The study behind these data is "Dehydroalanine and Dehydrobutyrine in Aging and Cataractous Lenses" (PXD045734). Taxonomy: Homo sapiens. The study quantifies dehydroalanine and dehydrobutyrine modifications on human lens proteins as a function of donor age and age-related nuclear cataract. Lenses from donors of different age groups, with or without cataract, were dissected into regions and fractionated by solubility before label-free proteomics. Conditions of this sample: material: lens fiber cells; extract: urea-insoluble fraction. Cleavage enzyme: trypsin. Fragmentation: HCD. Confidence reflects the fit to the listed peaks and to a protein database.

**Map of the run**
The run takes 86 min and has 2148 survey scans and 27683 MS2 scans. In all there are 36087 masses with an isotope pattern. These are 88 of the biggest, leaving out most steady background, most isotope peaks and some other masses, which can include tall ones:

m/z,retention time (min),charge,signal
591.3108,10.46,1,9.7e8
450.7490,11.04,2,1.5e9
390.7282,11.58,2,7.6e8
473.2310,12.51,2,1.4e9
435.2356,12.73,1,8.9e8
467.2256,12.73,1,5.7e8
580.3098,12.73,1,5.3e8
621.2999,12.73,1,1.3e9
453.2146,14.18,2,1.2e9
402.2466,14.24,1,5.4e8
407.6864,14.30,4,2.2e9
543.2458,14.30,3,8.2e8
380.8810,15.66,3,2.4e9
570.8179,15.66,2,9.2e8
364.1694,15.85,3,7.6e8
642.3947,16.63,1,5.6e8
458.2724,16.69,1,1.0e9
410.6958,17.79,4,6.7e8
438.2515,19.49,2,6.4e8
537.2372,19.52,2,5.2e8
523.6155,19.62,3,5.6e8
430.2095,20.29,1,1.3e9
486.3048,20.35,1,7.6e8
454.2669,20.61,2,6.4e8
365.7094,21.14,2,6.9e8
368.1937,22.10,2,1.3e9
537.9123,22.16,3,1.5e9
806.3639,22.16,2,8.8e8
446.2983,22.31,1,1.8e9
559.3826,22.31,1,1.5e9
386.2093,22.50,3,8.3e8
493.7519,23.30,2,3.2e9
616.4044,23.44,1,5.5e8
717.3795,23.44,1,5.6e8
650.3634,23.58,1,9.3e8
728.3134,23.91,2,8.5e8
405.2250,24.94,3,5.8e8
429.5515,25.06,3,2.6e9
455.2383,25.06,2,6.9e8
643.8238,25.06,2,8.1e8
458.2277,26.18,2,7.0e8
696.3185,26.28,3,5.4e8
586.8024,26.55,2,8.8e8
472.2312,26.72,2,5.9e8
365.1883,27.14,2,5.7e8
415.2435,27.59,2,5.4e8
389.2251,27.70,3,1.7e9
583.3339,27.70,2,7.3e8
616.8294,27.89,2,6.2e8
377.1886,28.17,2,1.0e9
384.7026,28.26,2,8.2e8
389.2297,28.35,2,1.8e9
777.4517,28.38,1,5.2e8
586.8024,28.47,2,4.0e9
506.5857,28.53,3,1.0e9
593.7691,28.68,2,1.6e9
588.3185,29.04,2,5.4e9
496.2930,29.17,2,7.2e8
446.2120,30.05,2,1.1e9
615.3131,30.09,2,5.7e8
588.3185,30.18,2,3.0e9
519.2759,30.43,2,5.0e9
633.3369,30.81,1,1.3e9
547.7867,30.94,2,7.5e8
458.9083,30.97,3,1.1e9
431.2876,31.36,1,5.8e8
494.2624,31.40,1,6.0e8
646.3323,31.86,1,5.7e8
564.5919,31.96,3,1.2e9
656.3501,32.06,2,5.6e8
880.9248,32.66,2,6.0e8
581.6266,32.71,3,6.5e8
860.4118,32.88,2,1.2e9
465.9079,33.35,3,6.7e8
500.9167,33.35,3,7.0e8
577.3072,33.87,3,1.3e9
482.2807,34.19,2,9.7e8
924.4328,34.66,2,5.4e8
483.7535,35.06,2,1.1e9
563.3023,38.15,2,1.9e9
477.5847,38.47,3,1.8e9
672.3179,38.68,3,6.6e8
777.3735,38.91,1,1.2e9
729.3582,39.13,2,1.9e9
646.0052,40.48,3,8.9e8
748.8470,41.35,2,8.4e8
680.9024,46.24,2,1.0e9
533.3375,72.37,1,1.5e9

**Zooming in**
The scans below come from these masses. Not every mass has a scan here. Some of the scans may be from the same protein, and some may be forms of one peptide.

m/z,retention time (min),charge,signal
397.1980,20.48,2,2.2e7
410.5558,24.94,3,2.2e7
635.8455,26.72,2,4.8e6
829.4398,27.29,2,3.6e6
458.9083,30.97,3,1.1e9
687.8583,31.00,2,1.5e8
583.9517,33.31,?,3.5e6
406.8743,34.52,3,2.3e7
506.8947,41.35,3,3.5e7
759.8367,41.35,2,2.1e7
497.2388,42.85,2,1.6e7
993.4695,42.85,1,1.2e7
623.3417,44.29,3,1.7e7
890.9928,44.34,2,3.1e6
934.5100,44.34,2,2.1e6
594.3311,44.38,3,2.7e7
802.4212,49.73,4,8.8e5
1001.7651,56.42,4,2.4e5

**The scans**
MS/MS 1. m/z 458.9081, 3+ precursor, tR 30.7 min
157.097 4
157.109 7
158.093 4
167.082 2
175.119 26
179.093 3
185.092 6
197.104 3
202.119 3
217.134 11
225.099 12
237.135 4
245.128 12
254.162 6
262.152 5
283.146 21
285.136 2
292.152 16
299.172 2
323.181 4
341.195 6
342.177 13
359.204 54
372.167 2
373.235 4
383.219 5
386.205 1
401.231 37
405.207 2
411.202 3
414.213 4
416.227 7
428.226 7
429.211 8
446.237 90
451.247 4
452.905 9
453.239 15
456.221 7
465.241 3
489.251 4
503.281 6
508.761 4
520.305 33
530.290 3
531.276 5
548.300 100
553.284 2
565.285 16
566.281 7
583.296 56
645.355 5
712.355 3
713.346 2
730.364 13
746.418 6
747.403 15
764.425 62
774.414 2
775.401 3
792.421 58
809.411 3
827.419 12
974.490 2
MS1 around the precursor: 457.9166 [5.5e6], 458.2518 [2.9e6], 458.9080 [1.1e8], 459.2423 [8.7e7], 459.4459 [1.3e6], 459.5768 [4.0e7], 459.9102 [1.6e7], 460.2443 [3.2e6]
Rank 1: RPFFPFHSPSR 0.99
Fragment matches: y1 = 175.119, y2 = 262.152, y3 = 359.204, y4 = 446.237, y5 = 583.296, y5²⁺ = 292.152, y6 = 730.364, y7 = 827.419, y7²⁺ = 414.213, y8 = 974.490, b2 = 254.162, b3 = 401.231, b4 = 548.300, b5 = 645.355, b5²⁺ = 323.181, b6 = 792.421, b7²⁺ = 465.241, b8²⁺ = 508.761, y1-H2O = 157.109, y1-NH3 = 158.093, y2-NH3 = 245.128, y3-H2O = 341.195, y3-NH3 = 342.177, y4-H2O = 428.226, y4-NH3 = 429.211, y5-H2O = 565.285, y5-H2O²⁺ = 283.146, y6-H2O = 712.355, y6-NH3 = 713.346, y7-H2O = 809.411, y7-H2O²⁺ = 405.207, b2-NH3 = 237.135, b3-H2O = 383.219, b4-H2O = 530.290, b4-NH3 = 531.276, b6-H2O = 774.414, b6-NH3 = 775.401, a3 = 373.235, a4 = 520.305, a6 = 764.425, precursor-H2O³⁺ = 452.905, internal SP-CO = 157.097, internal SP-H2O = 167.082, internal SP = 185.092, internal HS-CO = 197.104, internal HS = 225.099, internal FH = 285.136, internal FHS = 372.167, internal PFFP = 489.251

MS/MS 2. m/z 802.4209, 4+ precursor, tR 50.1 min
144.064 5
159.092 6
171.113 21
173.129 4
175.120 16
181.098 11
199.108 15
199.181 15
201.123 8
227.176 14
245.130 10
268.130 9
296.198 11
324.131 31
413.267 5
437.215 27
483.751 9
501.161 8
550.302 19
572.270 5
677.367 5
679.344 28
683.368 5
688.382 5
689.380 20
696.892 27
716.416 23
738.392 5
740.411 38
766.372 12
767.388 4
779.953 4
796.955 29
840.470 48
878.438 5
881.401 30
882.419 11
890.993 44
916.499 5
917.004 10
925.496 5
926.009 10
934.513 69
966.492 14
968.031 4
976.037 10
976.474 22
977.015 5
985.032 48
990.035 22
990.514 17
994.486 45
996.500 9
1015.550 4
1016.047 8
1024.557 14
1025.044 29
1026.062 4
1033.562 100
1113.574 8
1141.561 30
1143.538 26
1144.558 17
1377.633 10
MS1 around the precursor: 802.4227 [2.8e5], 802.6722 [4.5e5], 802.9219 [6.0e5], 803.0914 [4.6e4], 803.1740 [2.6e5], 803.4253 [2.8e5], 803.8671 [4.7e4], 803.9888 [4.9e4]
Rank 1: GEHLLESDLFPTSTSLSPFYLRPPSFLR 0.99
Fragment matches: y1 = 175.120, y6 = 716.416, y11²⁺ = 696.892, y12²⁺ = 740.411, y13²⁺ = 796.955, y14²⁺ = 840.470, y15²⁺ = 890.993, y16²⁺ = 934.513, y17²⁺ = 985.032, y18²⁺ = 1033.562, y18³⁺ = 689.380, y19³⁺ = 738.392, b3 = 324.131, b4 = 437.215, b5 = 550.302, b6 = 679.344, b7 = 766.372, b8 = 881.401, b9 = 994.486, b10 = 1141.561, y11-NH3²⁺ = 688.382, y16-H2O²⁺ = 925.496, y16-NH3²⁺ = 926.009, y17-H2O²⁺ = 976.037, y18-H2O²⁺ = 1024.557, y18-NH3²⁺ = 1025.044, b9-H2O = 976.474, a9 = 966.492, internal PT-CO = 171.113, internal SL-CO = 173.129, internal PT-H2O = 181.098, internal PT = 199.108, internal LL-CO = 199.181, internal SL = 201.123, internal LL = 227.176, internal FP = 245.130

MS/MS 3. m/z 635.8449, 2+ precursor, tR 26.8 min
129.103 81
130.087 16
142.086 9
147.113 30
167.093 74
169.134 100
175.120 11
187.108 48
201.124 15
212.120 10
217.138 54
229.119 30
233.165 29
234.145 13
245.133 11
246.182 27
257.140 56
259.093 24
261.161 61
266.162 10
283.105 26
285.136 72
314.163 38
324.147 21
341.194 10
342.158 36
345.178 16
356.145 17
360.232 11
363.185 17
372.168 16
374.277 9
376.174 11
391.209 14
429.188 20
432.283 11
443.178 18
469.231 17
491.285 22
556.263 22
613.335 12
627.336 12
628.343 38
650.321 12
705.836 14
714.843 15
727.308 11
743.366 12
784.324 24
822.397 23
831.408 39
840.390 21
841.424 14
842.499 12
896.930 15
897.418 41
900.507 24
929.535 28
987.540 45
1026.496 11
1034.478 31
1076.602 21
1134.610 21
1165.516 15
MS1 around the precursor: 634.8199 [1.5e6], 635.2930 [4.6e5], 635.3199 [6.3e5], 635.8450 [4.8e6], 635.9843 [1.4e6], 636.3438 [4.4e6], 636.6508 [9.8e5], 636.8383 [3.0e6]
Rank 1: H[Carbamidomethyl]FSPEELKVK 0.65; alternatively [Carbamidomethyl]-HFSPEELKVK 0.20
The site of the modification is ambiguous.
Fragment matches for the first candidate: y1 = 147.113, y2 = 246.182, y3 = 374.277, y7 = 842.499, y8 = 929.535, y9 = 1076.602, b2 = 342.158, b3 = 429.188, b6 = 784.324, b7 = 897.418, y1-H2O = 129.103, y1-NH3 = 130.087, b2-H2O = 324.147, a1 = 167.093, a2 = 314.163, precursor-NH3²⁺ = 627.336, internal PEE = 356.145, internal SPEE = 443.178, internal PEEL = 469.231

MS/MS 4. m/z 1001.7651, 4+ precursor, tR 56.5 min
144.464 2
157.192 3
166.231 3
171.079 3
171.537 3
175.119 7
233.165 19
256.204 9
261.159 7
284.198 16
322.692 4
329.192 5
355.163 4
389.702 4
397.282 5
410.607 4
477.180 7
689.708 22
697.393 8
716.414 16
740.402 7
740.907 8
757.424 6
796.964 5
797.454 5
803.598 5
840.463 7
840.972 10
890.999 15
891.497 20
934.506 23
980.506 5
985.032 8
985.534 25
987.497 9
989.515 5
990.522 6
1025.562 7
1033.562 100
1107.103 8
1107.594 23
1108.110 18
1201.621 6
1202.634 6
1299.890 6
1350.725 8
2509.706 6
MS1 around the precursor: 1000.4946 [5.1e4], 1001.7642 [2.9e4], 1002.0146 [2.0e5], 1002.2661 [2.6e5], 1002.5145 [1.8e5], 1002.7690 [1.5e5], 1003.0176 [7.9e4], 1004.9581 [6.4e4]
Against scan 2, the neutral mass is about 797.38 Da heavier. Shared peaks include scan 2's y6, y12²⁺, y13²⁺, y14²⁺, y15²⁺, y16²⁺, y17²⁺ and y18²⁺.
Rank 1: LFDQFFGEHLLESDLFPTSTSLSPFYLRPPSFLR 0.90
Fragment matches: y1 = 175.119, y6 = 716.414, y12²⁺ = 740.402, y13²⁺ = 796.964, y14²⁺ = 840.463, y15²⁺ = 890.999, y16²⁺ = 934.506, y17²⁺ = 985.032, y18²⁺ = 1033.562, y19²⁺ = 1107.103, b2 = 261.159, a2 = 233.165, y12²⁺ M+1 = 740.907, y14²⁺ M+1 = 840.972, y15²⁺ M+1 = 891.497

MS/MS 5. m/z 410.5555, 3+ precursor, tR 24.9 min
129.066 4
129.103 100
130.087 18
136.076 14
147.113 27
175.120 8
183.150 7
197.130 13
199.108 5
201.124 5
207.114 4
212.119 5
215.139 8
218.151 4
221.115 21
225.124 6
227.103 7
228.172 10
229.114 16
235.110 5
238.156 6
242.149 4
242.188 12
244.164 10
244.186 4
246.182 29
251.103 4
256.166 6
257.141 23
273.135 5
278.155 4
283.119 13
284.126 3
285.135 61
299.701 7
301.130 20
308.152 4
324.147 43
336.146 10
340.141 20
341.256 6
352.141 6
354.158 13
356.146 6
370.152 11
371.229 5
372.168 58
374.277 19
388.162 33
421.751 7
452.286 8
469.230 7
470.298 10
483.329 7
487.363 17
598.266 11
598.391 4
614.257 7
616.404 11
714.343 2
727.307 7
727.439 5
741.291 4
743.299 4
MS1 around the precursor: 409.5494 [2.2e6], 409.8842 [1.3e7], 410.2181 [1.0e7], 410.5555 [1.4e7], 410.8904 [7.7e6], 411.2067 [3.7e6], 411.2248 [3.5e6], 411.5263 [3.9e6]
Rank 1: H[Oxidation]FSPEELKVK 0.60; alternatively HFSP[Oxidation]EELKVK 0.10; alternatively another sequence or form 0.30
The site of the modification is ambiguous.
Fragment matches for the first candidate: y1 = 147.113, y2 = 246.182, y3 = 374.277, y4 = 487.363, y4²⁺ = 244.186, y5 = 616.404, y7²⁺ = 421.751, b2 = 301.130, b3 = 388.162, b5 = 614.257, b6 = 743.299, y1-H2O = 129.103, y1-NH3 = 130.087, y2-H2O = 228.172, y5-H2O = 598.391, y5-H2O²⁺ = 299.701, y6-H2O = 727.439, b2-H2O = 283.119, b3-H2O = 370.152, a2 = 273.135, internal LKV = 341.256, internal PEE = 356.146, internal ELK = 371.229, internal PEEL = 469.230, internal ELKV = 470.298

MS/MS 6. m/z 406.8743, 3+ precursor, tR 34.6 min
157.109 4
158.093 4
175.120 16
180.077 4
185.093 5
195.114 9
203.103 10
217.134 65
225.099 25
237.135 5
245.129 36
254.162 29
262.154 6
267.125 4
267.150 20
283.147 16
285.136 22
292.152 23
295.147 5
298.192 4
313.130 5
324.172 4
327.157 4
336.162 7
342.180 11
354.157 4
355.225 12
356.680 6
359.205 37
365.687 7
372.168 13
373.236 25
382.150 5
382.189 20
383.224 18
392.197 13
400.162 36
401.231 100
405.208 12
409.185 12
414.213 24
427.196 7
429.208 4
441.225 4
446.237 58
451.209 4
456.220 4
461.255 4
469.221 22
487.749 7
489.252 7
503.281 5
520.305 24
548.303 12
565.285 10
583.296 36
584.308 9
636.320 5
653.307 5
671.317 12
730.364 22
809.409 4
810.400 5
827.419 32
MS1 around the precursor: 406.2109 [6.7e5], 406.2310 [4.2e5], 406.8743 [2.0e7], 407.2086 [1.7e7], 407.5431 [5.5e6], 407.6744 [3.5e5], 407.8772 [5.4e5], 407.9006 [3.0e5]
Relative to scan 1, the neutral mass is about 156.10 Da lighter. Shared peaks include that scan's y2, y3, y4, y5, y5²⁺, y6, y7 and y7²⁺. Shifted by that mass: that scan's b3 to 245.129 (b2 here), b4 to 392.197 (b3 here), b5 to 489.252 (b4 here), b6 to 636.320 (b5 here).
Rank 1: PFFPFHSPSR 0.99
Fragment matches: y1 = 175.120, y2 = 262.154, y3 = 359.205, y4 = 446.237, y5 = 583.296, y5²⁺ = 292.152, y6 = 730.364, y6²⁺ = 365.687, y7 = 827.419, y7²⁺ = 414.213, y8²⁺ = 487.749, b2 = 245.129, b3 = 392.197, b4 = 489.252, b5 = 636.320, y1-H2O = 157.109, y1-NH3 = 158.093, y3-NH3 = 342.180, y4-NH3 = 429.208, y5-H2O = 565.285, y5-H2O²⁺ = 283.147, y6-H2O²⁺ = 356.680, y7-H2O = 809.409, y7-H2O²⁺ = 405.208, a2 = 217.134, a4 = 461.255, internal SP = 185.093, internal HS = 225.099, internal FF-CO = 267.150, internal FH = 285.136, internal FF = 295.147, internal FHS-H2O = 354.157, internal FHS = 372.168, internal PFH = 382.189, internal HSPS = 409.185, internal PFHS = 469.221, internal PFHSPS = 653.307

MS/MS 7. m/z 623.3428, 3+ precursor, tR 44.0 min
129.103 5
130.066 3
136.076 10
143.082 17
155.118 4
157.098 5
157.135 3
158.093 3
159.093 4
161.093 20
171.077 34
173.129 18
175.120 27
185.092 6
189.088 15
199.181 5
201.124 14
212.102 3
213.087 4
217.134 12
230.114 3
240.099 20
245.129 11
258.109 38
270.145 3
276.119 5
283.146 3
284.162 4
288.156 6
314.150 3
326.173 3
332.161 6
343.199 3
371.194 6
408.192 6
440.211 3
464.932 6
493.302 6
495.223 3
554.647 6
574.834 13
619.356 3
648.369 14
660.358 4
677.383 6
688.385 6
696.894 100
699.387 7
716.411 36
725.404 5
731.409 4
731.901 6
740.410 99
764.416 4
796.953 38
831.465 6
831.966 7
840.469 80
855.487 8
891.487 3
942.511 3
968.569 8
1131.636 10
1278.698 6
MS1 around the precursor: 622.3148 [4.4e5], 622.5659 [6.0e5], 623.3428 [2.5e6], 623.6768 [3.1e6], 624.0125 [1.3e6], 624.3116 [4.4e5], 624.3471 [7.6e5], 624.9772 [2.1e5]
Against scan 2, this peptide measures about 1338.65 Da lighter. Recurring here: scan 2's y1, y6, y11²⁺, y12²⁺, y13²⁺ and y14²⁺.
Rank 1: STSLSPFYLRPPSFLR 0.99
Fragment matches: y1 = 175.120, y5 = 619.356, y6 = 716.411, y8²⁺ = 493.302, y9²⁺ = 574.834, y10²⁺ = 648.369, y11²⁺ = 696.894, y12²⁺ = 740.410, y13²⁺ = 796.953, y14²⁺ = 840.469, b2 = 189.088, b3 = 276.119, y1-NH3 = 158.093, y6-NH3 = 699.387, y7-NH3 = 855.487, y8-NH3 = 968.569, y9-NH3 = 1131.636, y10-NH3 = 1278.698, y11-NH3²⁺ = 688.385, y12-H2O²⁺ = 731.409, y12-NH3²⁺ = 731.901, y14-H2O²⁺ = 831.465, b2-H2O = 171.077, b3-H2O = 258.109, b4-H2O = 371.194, a2 = 161.093, internal SP-CO = 157.098, internal SL-CO = 173.129, internal SP = 185.092, internal SL = 201.124, internal PF-CO = 217.134, internal PF = 245.129, internal SLS-H2O = 270.145, internal SLS = 288.156, internal SPF-H2O = 314.150, internal SPF = 332.161, internal PFY = 408.192, internal SPFY = 495.223, internal PFYLR = 677.383, imm Y = 136.076, y14-H2O²⁺ M+1 = 831.966

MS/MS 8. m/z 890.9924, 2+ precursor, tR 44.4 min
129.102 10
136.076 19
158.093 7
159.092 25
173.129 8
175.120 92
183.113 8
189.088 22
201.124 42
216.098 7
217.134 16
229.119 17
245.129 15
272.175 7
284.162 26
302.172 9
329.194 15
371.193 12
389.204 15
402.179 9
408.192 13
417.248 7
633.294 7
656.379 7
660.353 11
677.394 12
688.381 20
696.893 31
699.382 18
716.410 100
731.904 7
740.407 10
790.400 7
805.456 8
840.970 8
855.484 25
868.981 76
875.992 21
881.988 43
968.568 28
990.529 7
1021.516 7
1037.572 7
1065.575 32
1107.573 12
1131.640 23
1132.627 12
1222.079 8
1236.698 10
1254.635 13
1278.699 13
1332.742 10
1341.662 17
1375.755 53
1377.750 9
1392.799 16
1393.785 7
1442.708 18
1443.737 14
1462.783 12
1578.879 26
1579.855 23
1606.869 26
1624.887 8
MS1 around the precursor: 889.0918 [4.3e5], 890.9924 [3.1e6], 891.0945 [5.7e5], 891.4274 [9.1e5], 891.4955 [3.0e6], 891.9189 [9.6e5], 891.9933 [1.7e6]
Compared with scan 7, the neutral mass is about 87.04 Da lighter. Shared peaks include scan 7's y1, y6, y11²⁺ and y12²⁺. Moved by the same mass: that scan's b3 to 189.088 (b2 here).
Rank 1: TSLSPFYLRPPSFLR 0.90
Fragment matches: y1 = 175.120, y6 = 716.410, y11²⁺ = 696.893, y12²⁺ = 740.407, b2 = 189.088, b3 = 302.172, b4 = 389.204, b9 = 1065.575, b14 = 1606.869, y1-NH3 = 158.093, y6-NH3 = 699.382, y7-NH3 = 855.484, y8-NH3 = 968.568, y9-NH3 = 1131.640, y10-NH3 = 1278.699, y11-NH3 = 1375.755, y11-NH3²⁺ = 688.381, y12-NH3 = 1462.783, y12-NH3²⁺ = 731.904, b3-H2O = 284.162, b4-H2O = 371.193, a14 = 1578.879, precursor-H2O²⁺ = 881.988, internal SL-CO = 173.129, internal SL-H2O = 183.113, internal SL = 201.124, internal PF-CO = 217.134, internal PF = 245.129, internal PFY = 408.192, imm Y = 136.076

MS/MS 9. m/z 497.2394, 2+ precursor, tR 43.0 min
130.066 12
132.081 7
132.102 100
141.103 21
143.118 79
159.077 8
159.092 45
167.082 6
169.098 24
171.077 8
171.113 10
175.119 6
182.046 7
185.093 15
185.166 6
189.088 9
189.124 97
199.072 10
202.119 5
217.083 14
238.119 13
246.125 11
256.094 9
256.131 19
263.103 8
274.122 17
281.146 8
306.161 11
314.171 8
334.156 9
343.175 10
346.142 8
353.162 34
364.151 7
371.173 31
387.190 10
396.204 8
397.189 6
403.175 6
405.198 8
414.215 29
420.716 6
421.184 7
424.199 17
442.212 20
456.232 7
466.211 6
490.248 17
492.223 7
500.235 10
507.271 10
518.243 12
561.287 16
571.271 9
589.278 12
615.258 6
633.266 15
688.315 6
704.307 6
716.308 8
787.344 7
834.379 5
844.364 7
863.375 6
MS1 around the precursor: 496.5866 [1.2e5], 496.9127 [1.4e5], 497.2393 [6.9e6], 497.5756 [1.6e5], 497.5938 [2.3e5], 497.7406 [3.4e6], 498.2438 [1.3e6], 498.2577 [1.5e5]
Rank 1: APSWFDTGL 0.99
Fragment matches: y1 = 132.102, y2 = 189.124, y4 = 405.198, b2 = 169.098, b3 = 256.131, b4 = 442.212, b5 = 589.278, b6 = 704.307, y2-H2O = 171.113, y4-H2O = 387.190, b3-H2O = 238.119, b4-H2O = 424.199, b5-H2O = 571.271, b7-H2O = 787.344, b8-H2O = 844.364, a2 = 141.103, a4 = 414.215, a5 = 561.287, internal TG = 159.077, internal PS-H2O = 167.082, internal PS = 185.093, internal DT-CO = 189.088, internal DT-H2O = 199.072, internal DT = 217.083, internal FD = 263.103, internal WF-CO = 306.161, internal WF = 334.156, internal FDT-H2O = 346.142, internal PSW-H2O = 353.162, internal FDT = 364.151, internal PSW = 371.173, internal PSWF = 518.243, internal PSWFD = 633.266, imm W = 159.092

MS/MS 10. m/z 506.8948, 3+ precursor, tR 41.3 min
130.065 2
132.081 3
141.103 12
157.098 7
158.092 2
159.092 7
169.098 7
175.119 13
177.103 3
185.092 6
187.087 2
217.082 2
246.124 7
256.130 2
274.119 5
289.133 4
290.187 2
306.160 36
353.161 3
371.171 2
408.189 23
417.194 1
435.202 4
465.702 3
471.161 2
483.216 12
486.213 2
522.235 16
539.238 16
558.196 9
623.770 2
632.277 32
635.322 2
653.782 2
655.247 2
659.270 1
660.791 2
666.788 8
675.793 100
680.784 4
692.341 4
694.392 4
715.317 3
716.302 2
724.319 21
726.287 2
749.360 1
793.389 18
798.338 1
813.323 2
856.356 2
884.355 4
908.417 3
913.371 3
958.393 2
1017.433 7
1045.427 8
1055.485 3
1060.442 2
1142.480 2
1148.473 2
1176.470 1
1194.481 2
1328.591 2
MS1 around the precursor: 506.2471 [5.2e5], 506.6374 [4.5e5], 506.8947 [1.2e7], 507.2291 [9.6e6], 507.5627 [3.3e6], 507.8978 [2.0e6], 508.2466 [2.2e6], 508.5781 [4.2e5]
Rank 1: APSWFDTGLSEMR with a sodium ion in place of a proton (+21.982 Da); the site is not settled 0.90
Fragment matches: y1 = 175.119, y2 = 306.160, y3 = 435.202, y4 = 522.235, y5 = 635.322, y6 = 692.341, y7 = 793.389, y8²⁺ = 465.702, y9²⁺ = 539.238, y10²⁺ = 632.277, y11²⁺ = 675.793, y12²⁺ = 724.319, y12³⁺ = 483.216, b2 = 169.098, b3 = 256.130, b6 = 726.287, b8 = 884.355, y1-NH3 = 158.092, y2-NH3 = 289.133, y3-H2O = 417.194, y8-NH3 = 913.371, y9-NH3 = 1060.442, y11-H2O²⁺ = 666.788, y12-H2O²⁺ = 715.317, a2 = 141.103, a8 = 856.356, internal PS-CO = 157.098, internal PS = 185.092, internal SE = 217.082, internal SW-CO = 246.124, internal SW = 274.119, internal PSW-H2O = 353.161, internal PSW = 371.171, internal WFD[Cation:Na] = 471.161, internal SWFD[Cation:Na] = 558.196, internal PSWFD[Cation:Na] = 655.247, imm W = 159.092

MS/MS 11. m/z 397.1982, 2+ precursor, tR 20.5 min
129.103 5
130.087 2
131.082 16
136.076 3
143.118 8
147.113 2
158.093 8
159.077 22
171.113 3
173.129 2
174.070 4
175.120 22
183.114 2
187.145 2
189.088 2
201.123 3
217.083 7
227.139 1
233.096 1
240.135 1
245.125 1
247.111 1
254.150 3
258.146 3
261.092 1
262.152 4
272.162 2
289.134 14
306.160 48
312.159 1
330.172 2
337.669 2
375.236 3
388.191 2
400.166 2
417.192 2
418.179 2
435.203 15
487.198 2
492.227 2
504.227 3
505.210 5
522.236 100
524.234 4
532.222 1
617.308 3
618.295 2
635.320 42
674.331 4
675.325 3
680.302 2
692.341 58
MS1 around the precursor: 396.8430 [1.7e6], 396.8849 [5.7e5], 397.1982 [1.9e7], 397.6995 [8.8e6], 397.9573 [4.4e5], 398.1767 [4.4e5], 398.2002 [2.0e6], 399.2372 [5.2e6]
Compared with scan 10, the neutral mass is about 725.28 Da lighter. The peaks in common include scan 10's y1, y2, y3, y4, y5 and y6. Moved by the same mass: that scan's b8 to 159.077 (b2 here).
Rank 1: TGLSEMR 0.99
Fragment matches: y1 = 175.120, y2 = 306.160, y3 = 435.203, y4 = 522.236, y5 = 635.320, y6 = 692.341, b2 = 159.077, b3 = 272.162, y1-NH3 = 158.093, y2-NH3 = 289.134, y3-H2O = 417.192, y3-NH3 = 418.179, y4-H2O = 504.227, y4-NH3 = 505.210, y5-H2O = 617.308, y5-NH3 = 618.295, y6-H2O = 674.331, y6-H2O²⁺ = 337.669, b3-H2O = 254.150, a2 = 131.082, precursor-H2O²⁺ = 388.191, internal GL-CO = 143.118, internal GL = 171.113, internal LS-CO = 173.129, internal LS-H2O = 183.114, internal SE-CO = 189.088, internal LS = 201.123, internal SE = 217.083, internal EM-CO = 233.096, internal GLS-H2O = 240.135, internal GLS = 258.146, internal EM = 261.092

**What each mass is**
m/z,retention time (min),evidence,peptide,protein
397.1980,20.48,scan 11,TGLSEMR,CRYAB
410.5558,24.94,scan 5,H[Oxidation]FSPEELKVK (uncertain),"CRYAB, if the peptide is right"
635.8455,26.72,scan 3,H[Carbamidomethyl]FSPEELKVK (site uncertain),CRYAB
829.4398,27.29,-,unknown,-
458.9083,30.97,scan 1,RPFFPFHSPSR,CRYAB
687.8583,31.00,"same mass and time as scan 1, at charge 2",RPFFPFHSPSR,CRYAB
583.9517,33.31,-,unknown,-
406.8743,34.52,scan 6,PFFPFHSPSR,CRYAB
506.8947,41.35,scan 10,"APSWFDTGLSEMR, carrying a sodium ion in place of a proton (+21.982 Da) at an undetermined site",CRYAB
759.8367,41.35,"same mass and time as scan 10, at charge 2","APSWFDTGLSEMR, carrying a sodium ion in place of a proton (+21.982 Da) at an undetermined site",CRYAB
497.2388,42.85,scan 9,APSWFDTGL,CRYAB
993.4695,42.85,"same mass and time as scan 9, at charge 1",APSWFDTGL,CRYAB
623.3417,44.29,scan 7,STSLSPFYLRPPSFLR,CRYAB
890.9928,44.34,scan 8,TSLSPFYLRPPSFLR,CRYAB
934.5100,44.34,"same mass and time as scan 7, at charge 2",STSLSPFYLRPPSFLR,CRYAB
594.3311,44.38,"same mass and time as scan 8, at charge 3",TSLSPFYLRPPSFLR,CRYAB
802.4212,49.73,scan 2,GEHLLESDLFPTSTSLSPFYLRPPSFLR,CRYAB
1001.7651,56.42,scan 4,LFDQFFGEHLLESDLFPTSTSLSPFYLRPPSFLR,CRYAB

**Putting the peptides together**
- Scans 1, 2, 3, 4, 6, 7, 8, 9, 10 and 11: 10 peptides of Alpha-crystallin B chain (CRYAB, P02511). These scans cover residues 12-69 and 83-92 of its 175 residues. Scan 5 may belong here too.